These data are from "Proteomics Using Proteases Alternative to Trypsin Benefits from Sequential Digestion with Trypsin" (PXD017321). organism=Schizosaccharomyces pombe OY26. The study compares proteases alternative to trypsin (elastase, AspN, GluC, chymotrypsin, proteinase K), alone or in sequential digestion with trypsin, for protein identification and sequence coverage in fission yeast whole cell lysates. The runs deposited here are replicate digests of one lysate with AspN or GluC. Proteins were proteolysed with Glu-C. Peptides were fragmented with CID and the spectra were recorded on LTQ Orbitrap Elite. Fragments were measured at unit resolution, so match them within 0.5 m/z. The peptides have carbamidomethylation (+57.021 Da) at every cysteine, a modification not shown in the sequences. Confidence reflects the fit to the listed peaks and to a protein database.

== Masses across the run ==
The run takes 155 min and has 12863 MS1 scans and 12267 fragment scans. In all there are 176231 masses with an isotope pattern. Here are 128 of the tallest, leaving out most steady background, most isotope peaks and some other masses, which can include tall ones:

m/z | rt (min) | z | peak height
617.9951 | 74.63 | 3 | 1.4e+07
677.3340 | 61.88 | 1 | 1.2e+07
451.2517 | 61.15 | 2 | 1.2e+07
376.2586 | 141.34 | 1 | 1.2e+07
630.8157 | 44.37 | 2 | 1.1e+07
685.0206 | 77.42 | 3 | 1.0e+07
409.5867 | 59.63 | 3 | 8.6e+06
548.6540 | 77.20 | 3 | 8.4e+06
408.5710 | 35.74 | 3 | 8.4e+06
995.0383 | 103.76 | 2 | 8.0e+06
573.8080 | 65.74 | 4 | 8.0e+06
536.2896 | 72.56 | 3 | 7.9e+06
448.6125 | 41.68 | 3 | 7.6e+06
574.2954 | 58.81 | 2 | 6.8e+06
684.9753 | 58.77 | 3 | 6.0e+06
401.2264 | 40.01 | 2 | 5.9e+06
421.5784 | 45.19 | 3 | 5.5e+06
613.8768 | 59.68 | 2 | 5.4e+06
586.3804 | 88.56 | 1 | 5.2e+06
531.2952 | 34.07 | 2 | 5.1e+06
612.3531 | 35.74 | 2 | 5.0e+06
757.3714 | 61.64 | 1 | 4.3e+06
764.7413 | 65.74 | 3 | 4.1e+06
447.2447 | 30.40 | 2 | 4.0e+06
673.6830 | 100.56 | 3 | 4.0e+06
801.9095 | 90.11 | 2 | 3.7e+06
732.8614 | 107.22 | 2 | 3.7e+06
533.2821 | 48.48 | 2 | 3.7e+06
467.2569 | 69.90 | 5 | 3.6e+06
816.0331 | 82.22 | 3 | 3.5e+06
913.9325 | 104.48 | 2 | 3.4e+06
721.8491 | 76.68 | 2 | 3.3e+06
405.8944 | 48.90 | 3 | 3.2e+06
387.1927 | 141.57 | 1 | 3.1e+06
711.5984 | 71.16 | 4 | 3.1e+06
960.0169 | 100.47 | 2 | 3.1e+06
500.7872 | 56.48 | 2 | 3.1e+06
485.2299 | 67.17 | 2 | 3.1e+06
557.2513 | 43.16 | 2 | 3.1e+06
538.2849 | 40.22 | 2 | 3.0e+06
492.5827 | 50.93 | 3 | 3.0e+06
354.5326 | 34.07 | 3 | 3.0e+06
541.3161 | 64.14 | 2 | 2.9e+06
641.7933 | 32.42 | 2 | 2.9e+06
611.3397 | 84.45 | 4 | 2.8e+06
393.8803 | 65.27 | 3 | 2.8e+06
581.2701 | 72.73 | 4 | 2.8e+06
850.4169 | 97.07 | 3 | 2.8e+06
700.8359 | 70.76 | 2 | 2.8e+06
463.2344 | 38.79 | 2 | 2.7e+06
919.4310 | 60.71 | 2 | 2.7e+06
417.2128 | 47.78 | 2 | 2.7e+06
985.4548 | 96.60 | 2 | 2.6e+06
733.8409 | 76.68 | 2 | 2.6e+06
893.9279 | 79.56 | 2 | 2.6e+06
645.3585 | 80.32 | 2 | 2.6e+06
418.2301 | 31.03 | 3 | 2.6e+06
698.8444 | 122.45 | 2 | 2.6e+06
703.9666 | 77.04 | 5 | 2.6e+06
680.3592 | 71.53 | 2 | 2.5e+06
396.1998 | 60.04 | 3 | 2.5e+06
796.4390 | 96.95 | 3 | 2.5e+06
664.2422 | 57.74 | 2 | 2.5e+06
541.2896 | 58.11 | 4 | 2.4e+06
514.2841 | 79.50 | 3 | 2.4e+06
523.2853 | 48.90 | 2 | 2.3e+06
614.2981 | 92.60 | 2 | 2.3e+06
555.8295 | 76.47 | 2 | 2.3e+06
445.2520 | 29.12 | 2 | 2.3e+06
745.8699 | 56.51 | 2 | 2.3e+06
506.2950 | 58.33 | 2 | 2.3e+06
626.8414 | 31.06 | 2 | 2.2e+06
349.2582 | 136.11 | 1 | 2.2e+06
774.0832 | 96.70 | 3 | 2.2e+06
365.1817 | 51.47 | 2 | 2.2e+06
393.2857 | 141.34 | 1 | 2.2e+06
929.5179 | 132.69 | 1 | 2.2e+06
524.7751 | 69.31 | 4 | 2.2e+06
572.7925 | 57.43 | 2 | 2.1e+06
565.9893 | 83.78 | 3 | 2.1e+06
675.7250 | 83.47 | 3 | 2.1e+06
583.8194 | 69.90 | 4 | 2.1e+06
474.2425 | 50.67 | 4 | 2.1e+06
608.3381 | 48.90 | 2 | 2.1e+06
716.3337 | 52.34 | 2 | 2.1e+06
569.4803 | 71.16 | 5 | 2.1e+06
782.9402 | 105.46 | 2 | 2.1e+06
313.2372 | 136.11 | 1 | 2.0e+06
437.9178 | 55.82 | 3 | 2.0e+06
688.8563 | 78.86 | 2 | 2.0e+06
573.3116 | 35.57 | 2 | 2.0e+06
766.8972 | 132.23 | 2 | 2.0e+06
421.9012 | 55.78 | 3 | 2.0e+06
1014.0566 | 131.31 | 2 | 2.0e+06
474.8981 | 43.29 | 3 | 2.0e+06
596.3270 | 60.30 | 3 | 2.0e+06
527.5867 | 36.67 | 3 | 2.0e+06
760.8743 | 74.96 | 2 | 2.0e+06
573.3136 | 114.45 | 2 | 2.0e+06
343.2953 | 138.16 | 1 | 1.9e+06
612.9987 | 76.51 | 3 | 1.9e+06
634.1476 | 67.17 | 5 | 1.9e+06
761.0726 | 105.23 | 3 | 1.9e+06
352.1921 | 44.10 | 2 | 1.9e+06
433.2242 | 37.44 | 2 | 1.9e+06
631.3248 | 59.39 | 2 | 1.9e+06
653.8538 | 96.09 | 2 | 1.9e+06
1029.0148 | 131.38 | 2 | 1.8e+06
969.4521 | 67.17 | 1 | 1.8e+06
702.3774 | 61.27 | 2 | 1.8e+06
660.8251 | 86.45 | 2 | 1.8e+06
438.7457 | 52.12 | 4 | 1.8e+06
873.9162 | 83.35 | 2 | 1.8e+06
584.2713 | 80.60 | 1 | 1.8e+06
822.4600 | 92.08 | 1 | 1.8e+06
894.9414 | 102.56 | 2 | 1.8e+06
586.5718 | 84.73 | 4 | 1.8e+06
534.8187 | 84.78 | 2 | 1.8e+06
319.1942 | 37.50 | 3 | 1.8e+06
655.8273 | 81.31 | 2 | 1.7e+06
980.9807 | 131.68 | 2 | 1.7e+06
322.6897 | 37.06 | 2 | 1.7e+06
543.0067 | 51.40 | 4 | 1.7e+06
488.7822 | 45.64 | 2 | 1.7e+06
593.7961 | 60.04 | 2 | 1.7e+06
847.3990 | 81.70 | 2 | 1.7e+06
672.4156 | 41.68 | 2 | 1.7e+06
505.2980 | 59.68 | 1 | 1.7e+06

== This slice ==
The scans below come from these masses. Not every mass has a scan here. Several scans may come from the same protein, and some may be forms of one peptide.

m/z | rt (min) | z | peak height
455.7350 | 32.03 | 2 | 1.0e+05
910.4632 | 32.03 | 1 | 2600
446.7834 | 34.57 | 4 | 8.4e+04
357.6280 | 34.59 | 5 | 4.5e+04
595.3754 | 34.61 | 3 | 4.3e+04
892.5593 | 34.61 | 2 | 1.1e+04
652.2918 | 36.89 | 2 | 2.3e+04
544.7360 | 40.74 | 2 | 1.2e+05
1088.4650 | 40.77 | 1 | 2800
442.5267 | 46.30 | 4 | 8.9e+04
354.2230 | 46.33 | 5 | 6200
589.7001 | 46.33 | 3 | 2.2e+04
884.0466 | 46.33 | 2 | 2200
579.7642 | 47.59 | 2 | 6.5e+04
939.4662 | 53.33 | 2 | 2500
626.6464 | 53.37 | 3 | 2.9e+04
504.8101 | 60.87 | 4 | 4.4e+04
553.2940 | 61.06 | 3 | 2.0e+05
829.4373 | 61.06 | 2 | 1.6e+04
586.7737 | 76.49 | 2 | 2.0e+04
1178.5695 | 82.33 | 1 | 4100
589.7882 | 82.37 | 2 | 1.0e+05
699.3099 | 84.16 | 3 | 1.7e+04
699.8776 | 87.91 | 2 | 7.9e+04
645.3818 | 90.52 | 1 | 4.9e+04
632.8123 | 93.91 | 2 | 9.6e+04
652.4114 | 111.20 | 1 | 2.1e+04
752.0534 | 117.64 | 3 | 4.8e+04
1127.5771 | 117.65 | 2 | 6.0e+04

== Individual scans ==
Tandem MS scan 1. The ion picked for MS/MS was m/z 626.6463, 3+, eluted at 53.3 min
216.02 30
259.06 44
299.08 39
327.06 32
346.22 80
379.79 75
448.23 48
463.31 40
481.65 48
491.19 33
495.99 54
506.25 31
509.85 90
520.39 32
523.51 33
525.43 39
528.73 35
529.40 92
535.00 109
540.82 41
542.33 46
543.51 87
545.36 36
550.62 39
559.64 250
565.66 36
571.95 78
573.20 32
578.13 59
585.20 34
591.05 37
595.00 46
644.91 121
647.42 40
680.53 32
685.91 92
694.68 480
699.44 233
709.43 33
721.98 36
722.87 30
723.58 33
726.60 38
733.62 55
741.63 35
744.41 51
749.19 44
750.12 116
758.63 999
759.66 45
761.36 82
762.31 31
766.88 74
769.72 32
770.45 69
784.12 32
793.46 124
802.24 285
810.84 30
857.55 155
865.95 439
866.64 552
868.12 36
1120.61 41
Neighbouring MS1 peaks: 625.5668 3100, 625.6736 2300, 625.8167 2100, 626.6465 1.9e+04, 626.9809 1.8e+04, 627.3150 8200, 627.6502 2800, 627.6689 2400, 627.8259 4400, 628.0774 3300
Marked peaks: {"y4": 491.19, "y6 +GV": 647.42, "y7 +N": 761.36, "y10 +PYV": 1120.61, "b5": 542.33, "b9^2": 509.85, "b10^2 +V": 559.64, "b12^2 +NG": 644.91, "b13^2 +V": 694.68, "b14^2 +Q": 758.63, "b15^2 +S": 802.24, "b15^3": 535.00, "b16^2 +Q": 865.95, "y2-NH3": 259.06, "y3-NH3": 346.22, "y7 iso1": 762.31}
Putative peptide: KKDVASEPYVNGVQSQE (0.99)

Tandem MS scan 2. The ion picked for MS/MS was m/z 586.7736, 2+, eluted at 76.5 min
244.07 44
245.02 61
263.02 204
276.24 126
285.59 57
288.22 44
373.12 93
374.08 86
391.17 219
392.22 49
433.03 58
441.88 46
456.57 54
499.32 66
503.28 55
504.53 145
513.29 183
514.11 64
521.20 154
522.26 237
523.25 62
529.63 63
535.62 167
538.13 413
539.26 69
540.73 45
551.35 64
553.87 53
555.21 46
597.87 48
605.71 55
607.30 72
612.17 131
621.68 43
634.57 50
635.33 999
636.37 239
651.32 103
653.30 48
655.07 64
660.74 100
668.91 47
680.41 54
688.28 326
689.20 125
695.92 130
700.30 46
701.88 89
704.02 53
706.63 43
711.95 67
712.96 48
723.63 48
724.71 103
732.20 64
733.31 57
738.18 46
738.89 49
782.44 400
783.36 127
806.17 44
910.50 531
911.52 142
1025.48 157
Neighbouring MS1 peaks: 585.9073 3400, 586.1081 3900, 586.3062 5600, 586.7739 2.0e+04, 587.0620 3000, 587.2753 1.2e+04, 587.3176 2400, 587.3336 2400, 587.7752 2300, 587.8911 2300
Marked peaks: {"y2 +DE": 263.02, "y3 +Q": 391.17, "y4 +F": 538.13, "y5 +I": 651.32, "b2 +MR": 288.22, "b4 +AY": 522.26, "b5 +I": 635.33, "b6 +F": 782.44, "b7 +Q": 910.50, "b8 +D": 1025.48, "b8^2": 513.29, "y2-H2O": 245.02, "y3-H2O": 373.12, "a5": 607.30, "y4-NH3 or y8^2": 521.20, "y3 iso1": 392.22, "b4 iso1": 523.25, "y4 iso1": 539.26, "b5 iso1": 636.37, "b6 iso1": 783.36, "b7 iso1": 911.52}
Putative peptide: MRAYIFQDE (0.99)

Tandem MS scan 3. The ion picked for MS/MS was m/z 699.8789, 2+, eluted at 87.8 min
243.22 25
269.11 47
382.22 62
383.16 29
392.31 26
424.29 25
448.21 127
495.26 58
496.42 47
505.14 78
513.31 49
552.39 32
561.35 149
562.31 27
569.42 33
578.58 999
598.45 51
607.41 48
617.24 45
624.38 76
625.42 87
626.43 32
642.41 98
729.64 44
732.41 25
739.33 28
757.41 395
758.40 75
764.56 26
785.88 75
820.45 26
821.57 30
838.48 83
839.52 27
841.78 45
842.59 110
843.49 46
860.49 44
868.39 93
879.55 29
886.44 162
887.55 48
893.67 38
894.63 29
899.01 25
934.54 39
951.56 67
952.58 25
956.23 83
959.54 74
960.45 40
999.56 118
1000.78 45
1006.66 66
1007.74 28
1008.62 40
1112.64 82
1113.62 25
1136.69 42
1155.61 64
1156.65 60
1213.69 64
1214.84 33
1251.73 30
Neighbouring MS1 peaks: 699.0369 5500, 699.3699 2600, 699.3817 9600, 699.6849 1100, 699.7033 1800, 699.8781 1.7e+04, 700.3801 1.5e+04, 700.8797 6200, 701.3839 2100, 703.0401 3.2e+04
Marked peaks: {"y4": 448.21, "y5 +L": 561.35, "y7 +PV": 757.41, "y8 +E": 886.44, "y9 +L": 999.56, "y10 +L": 1112.64, "y11 +T": 1213.69, "y11^2": 607.41, "b5": 513.31, "b6 +E": 642.41, "b8 +PV": 838.48, "b9 +L": 951.56, "b10 +G": 1008.62, "b11 +K": 1136.69, "b12 +D": 1251.73, "y8-H2O": 868.39, "b3-H2O": 269.11, "b4-H2O": 382.22, "b5-H2O": 495.26, "b6-H2O": 624.38, "b6-NH3": 625.42, "b8-H2O": 820.45, "b9-NH3": 934.54, "y5 iso1": 562.31, "b6-NH3 iso1": 626.43, "y7 iso1": 758.40, "b8 iso1": 839.52, "y8 iso1": 887.55, "b9 iso1": 952.58, "y10 iso1": 1113.62, "y11 iso1": 1214.84}
Putative peptide: NATLLEPVLGKDE (0.99)

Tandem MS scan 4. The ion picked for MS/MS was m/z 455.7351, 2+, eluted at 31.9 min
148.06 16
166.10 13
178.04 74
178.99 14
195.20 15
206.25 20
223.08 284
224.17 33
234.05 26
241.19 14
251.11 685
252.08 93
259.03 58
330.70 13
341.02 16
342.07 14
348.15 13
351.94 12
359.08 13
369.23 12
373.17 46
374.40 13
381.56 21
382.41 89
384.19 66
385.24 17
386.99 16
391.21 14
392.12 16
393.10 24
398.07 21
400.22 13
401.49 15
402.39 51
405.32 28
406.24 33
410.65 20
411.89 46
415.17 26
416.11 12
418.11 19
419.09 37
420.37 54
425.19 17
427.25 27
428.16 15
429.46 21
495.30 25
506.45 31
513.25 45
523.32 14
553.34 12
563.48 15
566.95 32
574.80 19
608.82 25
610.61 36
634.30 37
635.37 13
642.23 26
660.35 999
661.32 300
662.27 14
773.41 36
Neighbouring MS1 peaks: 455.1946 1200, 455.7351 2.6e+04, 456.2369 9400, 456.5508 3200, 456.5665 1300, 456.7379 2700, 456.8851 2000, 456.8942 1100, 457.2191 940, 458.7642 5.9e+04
Marked peaks: {"y3 +KEE": 405.32, "y6 +PSA": 660.35, "y7 +L": 773.41, "b2 +HL": 251.11, "b5 +PSA": 506.45, "b6 +K": 634.30, "b7^2 +E": 382.41, "y2-H2O": 259.03, "y6-H2O": 642.23, "a2": 223.08, "b6 iso1": 635.37, "y6 iso1": 661.32}
Putative peptide: HLPSAKEE (0.99)

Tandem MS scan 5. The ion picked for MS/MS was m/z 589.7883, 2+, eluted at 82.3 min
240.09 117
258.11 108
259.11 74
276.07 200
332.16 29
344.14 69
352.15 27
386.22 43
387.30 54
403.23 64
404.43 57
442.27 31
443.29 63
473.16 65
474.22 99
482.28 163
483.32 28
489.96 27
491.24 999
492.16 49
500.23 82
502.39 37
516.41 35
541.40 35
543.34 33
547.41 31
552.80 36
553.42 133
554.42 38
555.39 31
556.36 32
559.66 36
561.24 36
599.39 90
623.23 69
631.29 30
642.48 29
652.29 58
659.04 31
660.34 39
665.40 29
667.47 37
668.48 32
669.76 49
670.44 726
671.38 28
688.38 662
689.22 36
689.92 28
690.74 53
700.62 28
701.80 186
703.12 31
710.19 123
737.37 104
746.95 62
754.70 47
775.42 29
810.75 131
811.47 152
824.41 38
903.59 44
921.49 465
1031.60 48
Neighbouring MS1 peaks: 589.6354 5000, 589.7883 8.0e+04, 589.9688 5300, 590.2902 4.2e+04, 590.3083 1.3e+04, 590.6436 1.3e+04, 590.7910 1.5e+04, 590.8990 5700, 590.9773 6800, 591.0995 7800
Marked peaks: {"y2 +QE": 276.07, "y4 +SQ": 491.24, "y6 +FV": 737.37, "y7 +S": 824.41, "y8 +P": 921.49, "b5": 442.27, "b7 +FV": 688.38, "b8 +S": 775.42, "b10 +QQ": 1031.60, "y3-H2O": 386.22, "y4-NH3": 474.22, "b3-H2O": 240.09, "b7-H2O": 670.44, "b3 or y2-H2O": 258.11, "y4 iso1": 492.16, "b7-H2O iso1": 671.38, "b7 iso1": 689.22}
Putative peptide: ASVPSFVSQQE (0.99)

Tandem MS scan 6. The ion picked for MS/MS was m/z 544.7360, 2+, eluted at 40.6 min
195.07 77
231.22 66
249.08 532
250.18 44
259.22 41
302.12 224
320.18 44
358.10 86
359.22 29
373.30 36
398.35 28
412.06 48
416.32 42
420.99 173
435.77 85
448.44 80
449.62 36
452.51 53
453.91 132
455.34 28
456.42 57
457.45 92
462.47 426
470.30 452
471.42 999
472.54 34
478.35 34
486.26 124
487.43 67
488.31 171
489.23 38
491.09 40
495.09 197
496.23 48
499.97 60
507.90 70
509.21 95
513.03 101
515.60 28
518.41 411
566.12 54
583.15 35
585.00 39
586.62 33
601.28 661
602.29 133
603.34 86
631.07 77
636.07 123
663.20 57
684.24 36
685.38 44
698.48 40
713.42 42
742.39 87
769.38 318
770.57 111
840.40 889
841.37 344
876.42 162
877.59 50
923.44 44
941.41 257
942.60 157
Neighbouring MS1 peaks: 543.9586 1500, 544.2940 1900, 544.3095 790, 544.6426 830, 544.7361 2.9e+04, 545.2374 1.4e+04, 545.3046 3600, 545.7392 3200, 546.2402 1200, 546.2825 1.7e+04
Marked peaks: {"y2 +TE": 249.08, "y3 +A": 320.18, "y5 +PA": 488.31, "y6 +D": 603.34, "b2 +GH": 195.07, "b3 +Y": 358.10, "b4 +Q": 486.26, "b5 +D": 601.28, "b7 +PA": 769.38, "b8 +A": 840.40, "b8^2": 420.99, "b9 +T": 941.41, "b9^2": 471.42, "y2-H2O": 231.22, "y3-H2O": 302.12, "y4-H2O": 373.30, "y7-H2O": 713.42, "y8-H2O": 876.42, "b9-H2O": 923.44, "b3 iso1": 359.22, "y5 iso1": 489.23, "b5 iso1": 602.29, "b7 iso1": 770.57, "b8 iso1": 841.37, "y8-H2O iso1": 877.59, "b9 iso1": 942.60}
Putative peptide: GHYQDPAATE (0.99)

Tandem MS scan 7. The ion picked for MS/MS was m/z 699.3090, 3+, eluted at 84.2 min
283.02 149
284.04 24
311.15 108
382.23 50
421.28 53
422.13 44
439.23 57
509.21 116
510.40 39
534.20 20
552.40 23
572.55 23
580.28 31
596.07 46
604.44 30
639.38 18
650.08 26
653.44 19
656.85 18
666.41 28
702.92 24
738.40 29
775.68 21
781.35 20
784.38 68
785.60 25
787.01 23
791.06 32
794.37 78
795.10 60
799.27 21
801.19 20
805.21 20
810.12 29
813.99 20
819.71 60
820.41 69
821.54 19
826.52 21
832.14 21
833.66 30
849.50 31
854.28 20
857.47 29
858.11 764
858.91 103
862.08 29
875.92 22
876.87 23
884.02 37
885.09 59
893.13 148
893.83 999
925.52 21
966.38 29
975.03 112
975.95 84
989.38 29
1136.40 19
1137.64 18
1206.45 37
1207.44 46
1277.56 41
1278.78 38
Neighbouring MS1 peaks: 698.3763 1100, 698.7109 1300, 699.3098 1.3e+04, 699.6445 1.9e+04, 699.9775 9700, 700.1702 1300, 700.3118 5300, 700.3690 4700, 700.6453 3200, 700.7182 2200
Marked peaks: no ion series assigned
Putative peptide: no reliable match

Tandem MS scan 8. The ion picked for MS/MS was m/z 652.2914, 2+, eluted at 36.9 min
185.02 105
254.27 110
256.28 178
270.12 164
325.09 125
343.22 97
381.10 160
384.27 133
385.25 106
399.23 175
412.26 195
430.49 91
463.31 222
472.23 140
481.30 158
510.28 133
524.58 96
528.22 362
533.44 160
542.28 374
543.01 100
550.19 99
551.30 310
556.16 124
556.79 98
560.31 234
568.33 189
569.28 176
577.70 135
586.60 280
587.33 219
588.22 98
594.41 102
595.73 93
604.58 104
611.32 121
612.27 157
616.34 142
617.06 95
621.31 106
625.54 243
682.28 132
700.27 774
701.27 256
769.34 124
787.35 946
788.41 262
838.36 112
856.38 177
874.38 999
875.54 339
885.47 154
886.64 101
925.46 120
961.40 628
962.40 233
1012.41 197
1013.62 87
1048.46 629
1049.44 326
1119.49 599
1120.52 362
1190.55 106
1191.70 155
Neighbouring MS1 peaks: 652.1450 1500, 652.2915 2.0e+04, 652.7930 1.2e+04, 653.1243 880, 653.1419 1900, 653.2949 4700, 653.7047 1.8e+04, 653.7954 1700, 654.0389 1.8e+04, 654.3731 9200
Marked peaks: {"y2 +NH": 270.12, "y3 +E": 399.23, "y4 +E": 528.22, "y6 +AT": 700.27, "y7 +S": 787.35, "y8 +S": 874.38, "y9 +S": 961.40, "y9^2": 481.30, "y10 +S": 1048.46, "y11 +A": 1119.49, "y11^2": 560.31, "y12 +A": 1190.55, "y12^2": 595.73, "b2 +IA": 185.02, "b3 +A": 256.28, "b4 +S": 343.22, "y5-NH3": 612.27, "y6-H2O": 682.28, "y7-H2O": 769.34, "y8-H2O": 856.38, "y11-H2O^2": 551.30, "b5-H2O": 412.26, "y6 iso1": 701.27, "y7 iso1": 788.41, "y8 iso1": 875.54, "y9 iso1": 962.40, "y10 iso1": 1049.44, "y11 iso1": 1120.52}
Putative peptide: IAASSSSATEENH (0.99)

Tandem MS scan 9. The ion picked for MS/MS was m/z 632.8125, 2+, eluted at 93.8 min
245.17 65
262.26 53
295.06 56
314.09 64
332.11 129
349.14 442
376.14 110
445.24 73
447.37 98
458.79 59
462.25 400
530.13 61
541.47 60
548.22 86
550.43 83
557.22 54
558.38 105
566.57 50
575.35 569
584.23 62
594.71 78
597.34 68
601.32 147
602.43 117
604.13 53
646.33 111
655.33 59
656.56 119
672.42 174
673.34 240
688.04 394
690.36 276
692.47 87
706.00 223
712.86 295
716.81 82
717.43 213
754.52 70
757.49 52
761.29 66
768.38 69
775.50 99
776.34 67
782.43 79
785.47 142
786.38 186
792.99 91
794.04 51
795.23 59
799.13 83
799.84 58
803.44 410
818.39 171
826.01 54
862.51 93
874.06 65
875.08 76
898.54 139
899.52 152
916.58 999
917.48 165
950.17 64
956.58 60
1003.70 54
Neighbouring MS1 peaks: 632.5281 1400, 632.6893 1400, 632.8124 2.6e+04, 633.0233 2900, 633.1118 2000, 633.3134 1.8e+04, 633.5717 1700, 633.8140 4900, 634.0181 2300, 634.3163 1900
Marked peaks: {"y2 +NE": 262.26, "y3 +S": 349.14, "y4 +I": 462.25, "y5 +L": 575.35, "y6 +A": 646.33, "y7 +A": 717.43, "y8 +T": 818.39, "b3 +NNF": 376.14, "b4 +A": 447.37, "b5 +T": 548.22, "b7 +AA": 690.36, "b8 +L": 803.44, "b9 +I": 916.58, "y2-NH3": 245.17, "y3-NH3": 332.11, "y4-NH3": 445.24, "y5-NH3": 558.38, "b6-H2O": 601.32, "b7-H2O": 672.42, "b7-NH3": 673.34, "b8-H2O": 785.47, "b8-NH3": 786.38, "b9-H2O": 898.54, "b9-NH3": 899.52, "b9 iso1": 917.48}
Putative peptide: NNFATAALISNE (0.99)

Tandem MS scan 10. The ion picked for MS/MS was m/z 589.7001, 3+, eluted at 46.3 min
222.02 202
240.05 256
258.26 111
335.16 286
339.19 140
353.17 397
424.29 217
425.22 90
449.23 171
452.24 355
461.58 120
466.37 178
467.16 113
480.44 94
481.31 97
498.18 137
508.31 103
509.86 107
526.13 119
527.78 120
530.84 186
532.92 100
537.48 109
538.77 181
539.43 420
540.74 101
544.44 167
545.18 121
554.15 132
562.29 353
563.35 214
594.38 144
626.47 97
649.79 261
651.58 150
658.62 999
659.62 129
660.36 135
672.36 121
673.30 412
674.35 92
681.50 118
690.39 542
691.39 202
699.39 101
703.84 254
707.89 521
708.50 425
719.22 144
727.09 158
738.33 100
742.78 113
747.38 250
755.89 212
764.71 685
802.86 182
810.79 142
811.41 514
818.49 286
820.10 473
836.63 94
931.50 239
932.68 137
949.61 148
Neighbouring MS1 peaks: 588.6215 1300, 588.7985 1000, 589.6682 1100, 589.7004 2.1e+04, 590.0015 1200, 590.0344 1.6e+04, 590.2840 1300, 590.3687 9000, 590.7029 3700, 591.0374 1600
Marked peaks: {"y4": 449.23, "y5 +L": 562.29, "y6 +Q": 690.39, "y7 +K": 818.49, "y8 +L": 931.50, "y11^2 +KQK": 658.62, "y12^2 +V": 707.89, "y13^2 +I": 764.71, "b2 +[Gln->pyro-Glu]-QK": 240.05, "b3 +I": 353.17, "b4 +V": 452.24, "b8": 949.61, "b9^2 +K": 539.43, "b11^2 +QL": 660.36, "b14^2 +SSQ": 811.41, "y6-H2O": 672.36, "y6-NH3": 673.30, "b3-H2O": 335.16, "a4": 424.29, "y8^2 or b8-H2O^2": 466.37, "y10^2 or b10-H2O^2": 594.38, "y6-NH3 iso1": 674.35, "y8 iso1": 932.68}
Putative peptide: [Gln->pyro-Glu]-QKIVKQKLKQLSSQK (0.99)

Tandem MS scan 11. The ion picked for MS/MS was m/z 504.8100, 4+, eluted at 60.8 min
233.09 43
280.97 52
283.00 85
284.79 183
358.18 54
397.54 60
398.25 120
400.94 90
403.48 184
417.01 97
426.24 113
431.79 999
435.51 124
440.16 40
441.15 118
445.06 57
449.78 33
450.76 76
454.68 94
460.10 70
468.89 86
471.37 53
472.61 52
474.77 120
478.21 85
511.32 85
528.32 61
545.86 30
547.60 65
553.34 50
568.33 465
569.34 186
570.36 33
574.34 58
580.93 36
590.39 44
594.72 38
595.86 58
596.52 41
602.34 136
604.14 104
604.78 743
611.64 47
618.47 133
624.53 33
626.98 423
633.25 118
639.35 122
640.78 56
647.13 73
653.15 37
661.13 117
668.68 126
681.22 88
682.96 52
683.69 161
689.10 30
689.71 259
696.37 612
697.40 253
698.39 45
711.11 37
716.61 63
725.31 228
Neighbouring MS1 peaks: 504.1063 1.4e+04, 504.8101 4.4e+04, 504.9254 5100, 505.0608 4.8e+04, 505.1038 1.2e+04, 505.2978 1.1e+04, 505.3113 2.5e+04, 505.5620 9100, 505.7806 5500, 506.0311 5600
Marked peaks: {"y4": 358.18, "y5 +L": 471.37, "y6 +P": 568.33, "y6^2": 284.79, "y7 +A": 639.35, "y8 +G": 696.37, "b4": 398.25, "b5 +I": 511.32, "b11^2": 604.78, "b12^2 +I": 661.13, "y14^2 or b13^2": 689.71, "y6 iso1": 569.34, "y8 iso1": 697.40}
Putative peptide: RALGIKLRGQNIGAPLGGPK (0.99)

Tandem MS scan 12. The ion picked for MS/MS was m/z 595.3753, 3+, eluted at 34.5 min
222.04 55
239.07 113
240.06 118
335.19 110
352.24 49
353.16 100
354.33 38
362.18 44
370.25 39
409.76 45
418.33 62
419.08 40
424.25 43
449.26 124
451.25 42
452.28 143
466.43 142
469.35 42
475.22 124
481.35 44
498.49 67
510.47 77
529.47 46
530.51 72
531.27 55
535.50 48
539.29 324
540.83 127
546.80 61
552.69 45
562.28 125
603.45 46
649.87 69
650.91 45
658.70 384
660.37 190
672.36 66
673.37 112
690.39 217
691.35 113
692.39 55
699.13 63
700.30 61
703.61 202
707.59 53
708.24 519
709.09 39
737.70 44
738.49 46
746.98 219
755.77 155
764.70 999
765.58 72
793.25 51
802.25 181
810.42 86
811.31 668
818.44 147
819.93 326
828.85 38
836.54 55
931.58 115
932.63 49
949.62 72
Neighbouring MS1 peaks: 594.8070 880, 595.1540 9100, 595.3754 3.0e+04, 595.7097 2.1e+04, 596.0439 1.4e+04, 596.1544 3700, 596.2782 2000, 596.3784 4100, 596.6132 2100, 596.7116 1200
Against scan 10, this peptide measures about 17.03 Da heavier. Shared peaks include that scan's y4, y5, y6, y7, y8, y11^2, y12^2 and y13^2. Moved by the same mass, divided by the ion's charge: that scan's b3 to 370.25, b4 to 469.35, b14^2 to 819.93.
Marked peaks: {"y3 +SQK": 362.18, "y4 +S": 449.26, "y5 +L": 562.28, "y6 +Q": 690.39, "y7 +K": 818.44, "y7^2": 409.76, "y8 +L": 931.58, "y8^2": 466.43, "y9^2 +K": 530.51, "y11^2 +KQ": 658.70, "y12^2 +V": 708.24, "y13^2 +I": 764.70, "b3 +QKI": 370.25, "b4 +V": 469.35, "b14^2": 819.93, "y6-H2O": 672.36, "y6-NH3": 673.37, "b2-H2O": 239.07, "b2-NH3": 240.06, "b3-H2O": 352.24, "b3-NH3": 353.16, "b4-NH3": 452.28, "b7-NH3": 836.54, "b8-NH3": 949.62, "b14-H2O^2": 810.42, "b13^2 or y13-H2O^2": 755.77, "y6 iso1": 691.35, "y8 iso1": 932.63}
Putative peptide: QKIVKQKLKQLSSQK (0.99)

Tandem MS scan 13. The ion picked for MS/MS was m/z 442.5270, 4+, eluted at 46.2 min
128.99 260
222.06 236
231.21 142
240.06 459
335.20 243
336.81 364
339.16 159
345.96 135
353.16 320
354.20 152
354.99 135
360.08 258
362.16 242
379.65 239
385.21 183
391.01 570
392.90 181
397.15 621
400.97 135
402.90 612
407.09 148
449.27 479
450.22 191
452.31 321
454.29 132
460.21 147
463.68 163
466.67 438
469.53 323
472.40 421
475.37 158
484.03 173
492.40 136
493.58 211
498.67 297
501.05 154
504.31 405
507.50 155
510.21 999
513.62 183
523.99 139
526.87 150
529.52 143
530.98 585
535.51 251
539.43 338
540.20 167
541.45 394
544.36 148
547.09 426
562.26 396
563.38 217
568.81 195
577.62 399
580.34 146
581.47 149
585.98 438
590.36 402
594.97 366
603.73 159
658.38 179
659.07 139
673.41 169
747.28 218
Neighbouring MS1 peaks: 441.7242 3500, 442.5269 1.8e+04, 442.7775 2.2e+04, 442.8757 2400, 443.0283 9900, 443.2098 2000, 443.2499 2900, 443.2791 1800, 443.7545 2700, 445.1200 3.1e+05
Same neutral mass as scan 10, in a different charge state and at about the same time. Shared peaks include scan 10's b2, b3, b4, b9^2, y4, y5 and y11^2.
Marked peaks: {"y3 +SQK": 362.16, "y4 +S": 449.27, "y5 +L": 562.26, "y11^2": 658.38, "y12^3 +V": 472.40, "y13^3 +I": 510.21, "b2 +[Gln->pyro-Glu]-QK": 240.06, "b3 +I": 353.16, "b4 +V": 452.31, "b5 +K": 580.34, "b8^2 +QKL": 475.37, "b9^2 +K": 539.43, "b10^3 +Q": 402.90, "b12^3 +LS": 469.53, "b2-H2O": 222.06, "b3-H2O": 335.20, "y4 iso1": 450.22}
Putative peptide: [Gln->pyro-Glu]-QKIVKQKLKQLSSQK (0.99)

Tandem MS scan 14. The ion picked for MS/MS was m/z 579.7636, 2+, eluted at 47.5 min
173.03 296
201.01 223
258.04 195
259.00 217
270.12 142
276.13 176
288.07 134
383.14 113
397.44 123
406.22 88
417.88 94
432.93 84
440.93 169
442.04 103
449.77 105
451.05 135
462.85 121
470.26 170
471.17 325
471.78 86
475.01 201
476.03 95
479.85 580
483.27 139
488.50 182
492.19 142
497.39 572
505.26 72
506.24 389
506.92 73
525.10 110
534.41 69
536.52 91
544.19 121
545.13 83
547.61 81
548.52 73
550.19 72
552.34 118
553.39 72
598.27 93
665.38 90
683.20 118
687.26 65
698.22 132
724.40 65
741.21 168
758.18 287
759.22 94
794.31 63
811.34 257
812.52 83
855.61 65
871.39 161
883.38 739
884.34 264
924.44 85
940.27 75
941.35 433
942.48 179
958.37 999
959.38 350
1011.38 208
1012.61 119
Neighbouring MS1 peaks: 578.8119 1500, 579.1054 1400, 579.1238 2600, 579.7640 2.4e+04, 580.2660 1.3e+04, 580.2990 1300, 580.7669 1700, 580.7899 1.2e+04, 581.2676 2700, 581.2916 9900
Marked peaks: {"y2 +QE": 276.13, "y5 +HGQ": 598.27, "y6 +C": 758.18, "y7 +L": 871.39, "y8 +S": 958.37, "y8^2": 479.85, "b2 +SI": 201.01, "b3 +S": 288.07, "b6 +LCH": 698.22, "b8 +GQ": 883.38, "b9 +Q": 1011.38, "b9^2": 506.24, "y2-H2O": 258.04, "y6-NH3": 741.21, "y8-H2O": 940.27, "y8-NH3": 941.35, "b3-H2O": 270.12, "b4-H2O": 383.14, "a2": 173.03, "y6 iso1": 759.22, "b8 iso1": 884.34, "y8-NH3 iso1": 942.48, "y8 iso1": 959.38}
Putative peptide: SISLCHGQQE (0.99)

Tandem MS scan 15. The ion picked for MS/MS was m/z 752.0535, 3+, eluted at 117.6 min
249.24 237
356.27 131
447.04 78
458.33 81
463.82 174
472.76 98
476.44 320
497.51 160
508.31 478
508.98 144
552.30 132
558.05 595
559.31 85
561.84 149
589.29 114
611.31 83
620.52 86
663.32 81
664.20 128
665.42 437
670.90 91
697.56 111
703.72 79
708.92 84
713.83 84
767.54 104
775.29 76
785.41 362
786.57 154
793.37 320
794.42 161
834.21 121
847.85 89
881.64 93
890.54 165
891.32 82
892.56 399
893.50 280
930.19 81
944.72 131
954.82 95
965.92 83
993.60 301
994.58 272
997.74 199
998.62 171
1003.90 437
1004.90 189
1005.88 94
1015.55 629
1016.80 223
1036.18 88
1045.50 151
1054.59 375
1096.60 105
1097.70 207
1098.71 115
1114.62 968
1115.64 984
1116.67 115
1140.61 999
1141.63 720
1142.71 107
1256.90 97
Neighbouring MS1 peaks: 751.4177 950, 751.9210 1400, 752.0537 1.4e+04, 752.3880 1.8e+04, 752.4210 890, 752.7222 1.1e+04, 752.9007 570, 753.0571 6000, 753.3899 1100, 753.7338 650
Marked peaks: {"y2 +TE": 249.24, "y4 +QV": 476.44, "y5 +I": 589.29, "y7 +PV": 785.41, "y10 +PEE": 1140.61, "b10": 1015.55, "b10^2": 508.31, "b11 +V": 1114.62, "b11^2": 558.05, "b13^2 +PE": 670.90, "b19^2": 1003.90, "y13-H2O^2": 703.72, "b11-H2O": 1096.60, "y7 iso1": 786.57, "y10 iso1": 1141.63}
Putative peptide: TDSLNQATLAVPEEPVIQVTE (0.90)

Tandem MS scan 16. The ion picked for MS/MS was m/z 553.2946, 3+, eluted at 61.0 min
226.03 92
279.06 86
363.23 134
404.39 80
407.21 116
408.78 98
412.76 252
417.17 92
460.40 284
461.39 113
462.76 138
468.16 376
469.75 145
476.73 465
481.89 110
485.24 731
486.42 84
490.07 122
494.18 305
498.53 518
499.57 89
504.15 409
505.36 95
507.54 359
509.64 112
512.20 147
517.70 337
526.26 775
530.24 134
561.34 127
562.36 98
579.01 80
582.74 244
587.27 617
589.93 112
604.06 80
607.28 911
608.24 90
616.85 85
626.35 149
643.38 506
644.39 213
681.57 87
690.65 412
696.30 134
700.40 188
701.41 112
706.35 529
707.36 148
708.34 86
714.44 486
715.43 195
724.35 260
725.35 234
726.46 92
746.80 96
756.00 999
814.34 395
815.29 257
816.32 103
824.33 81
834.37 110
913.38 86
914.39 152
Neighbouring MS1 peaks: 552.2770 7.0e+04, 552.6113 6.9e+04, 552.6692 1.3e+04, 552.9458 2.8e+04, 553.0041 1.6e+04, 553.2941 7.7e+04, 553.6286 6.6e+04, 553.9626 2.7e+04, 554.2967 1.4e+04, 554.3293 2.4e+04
Marked peaks: {"y2 +ME": 279.06, "y3 +K": 407.21, "y4 +S": 494.18, "y5 +L": 607.28, "y6 +V": 706.35, "y7 +Q": 834.37, "y8^2 +Q": 481.89, "y10^2 +PN": 587.27, "b5": 485.24, "b7 +PN": 696.30, "b8 +Q": 824.33, "b8^2": 412.76, "b9^2 +Q": 476.73, "b10^2 +V": 526.26, "b11^2 +L": 582.74, "b12^2 +S": 626.35, "b13^2 +K": 690.65, "b14^2 +M": 756.00, "b5 iso1": 486.42, "y5 iso1": 608.24, "y6 iso1": 707.36}
Putative peptide: SGRAIPNQQVLSKME (0.99)

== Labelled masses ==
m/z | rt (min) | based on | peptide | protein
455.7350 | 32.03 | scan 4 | HLPSAKEE | nxt3
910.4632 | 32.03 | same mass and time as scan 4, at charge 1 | HLPSAKEE | nxt3
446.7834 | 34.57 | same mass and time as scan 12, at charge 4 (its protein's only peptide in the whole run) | QKIVKQKLKQLSSQK | rpl3401 (rests on one peptide)
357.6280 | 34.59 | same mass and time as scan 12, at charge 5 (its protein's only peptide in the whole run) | QKIVKQKLKQLSSQK | rpl3401 (rests on one peptide)
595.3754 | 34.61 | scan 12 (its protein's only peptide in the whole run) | QKIVKQKLKQLSSQK | rpl3401 (rests on one peptide)
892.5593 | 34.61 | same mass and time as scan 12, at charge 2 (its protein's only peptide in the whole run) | QKIVKQKLKQLSSQK | rpl3401 (rests on one peptide)
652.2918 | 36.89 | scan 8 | IAASSSSATEENH | SPCC1827.02c
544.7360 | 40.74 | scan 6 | GHYQDPAATE | nxt3
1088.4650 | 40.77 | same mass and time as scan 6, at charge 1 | GHYQDPAATE | nxt3
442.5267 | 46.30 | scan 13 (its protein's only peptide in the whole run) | [Gln->pyro-Glu]-QKIVKQKLKQLSSQK | rpl3401 (rests on one peptide)
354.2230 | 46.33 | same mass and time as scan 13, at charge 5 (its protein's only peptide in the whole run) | [Gln->pyro-Glu]-QKIVKQKLKQLSSQK | rpl3401 (rests on one peptide)
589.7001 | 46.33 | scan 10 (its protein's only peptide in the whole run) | [Gln->pyro-Glu]-QKIVKQKLKQLSSQK | rpl3401 (rests on one peptide)
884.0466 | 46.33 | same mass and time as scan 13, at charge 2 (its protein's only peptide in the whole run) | [Gln->pyro-Glu]-QKIVKQKLKQLSSQK | rpl3401 (rests on one peptide)
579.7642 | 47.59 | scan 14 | SISLCHGQQE | nxt3
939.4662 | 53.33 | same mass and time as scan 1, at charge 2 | KKDVASEPYVNGVQSQE | nxt3
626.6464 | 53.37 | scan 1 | KKDVASEPYVNGVQSQE | nxt3
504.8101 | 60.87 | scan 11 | RALGIKLRGQNIGAPLGGPK | mbf1
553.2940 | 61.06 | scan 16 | SGRAIPNQQVLSKME | mbf1
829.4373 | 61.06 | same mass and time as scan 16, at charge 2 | SGRAIPNQQVLSKME | mbf1
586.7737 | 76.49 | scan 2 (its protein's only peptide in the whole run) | MRAYIFQDE | adi1 (rests on one peptide)
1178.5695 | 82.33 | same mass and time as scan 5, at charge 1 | ASVPSFVSQQE | nxt3
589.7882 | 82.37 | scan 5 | ASVPSFVSQQE | nxt3
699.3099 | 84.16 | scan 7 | unassigned | -
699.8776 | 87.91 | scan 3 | NATLLEPVLGKDE | nxt3
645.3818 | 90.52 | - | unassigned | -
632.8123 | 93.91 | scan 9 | NNFATAALISNE | nxt3
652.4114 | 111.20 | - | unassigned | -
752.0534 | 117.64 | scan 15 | TDSLNQATLAVPEEPVIQVTE | nxt3
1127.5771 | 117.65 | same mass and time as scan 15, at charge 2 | TDSLNQATLAVPEEPVIQVTE | nxt3

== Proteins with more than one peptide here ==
- Scans 1, 3, 4, 5, 6, 9, 14 and 15: 8 peptides of Putative G3BP-like protein (nxt3, O94260). These scans cover residues 5-17, 55-64 and 153-231 of its 434 residues.
- Scans 11 and 16: 2 peptides of Multiprotein-bridging factor 1 (mbf1, O94700). These scans cover residues 112-146 of its 148 residues.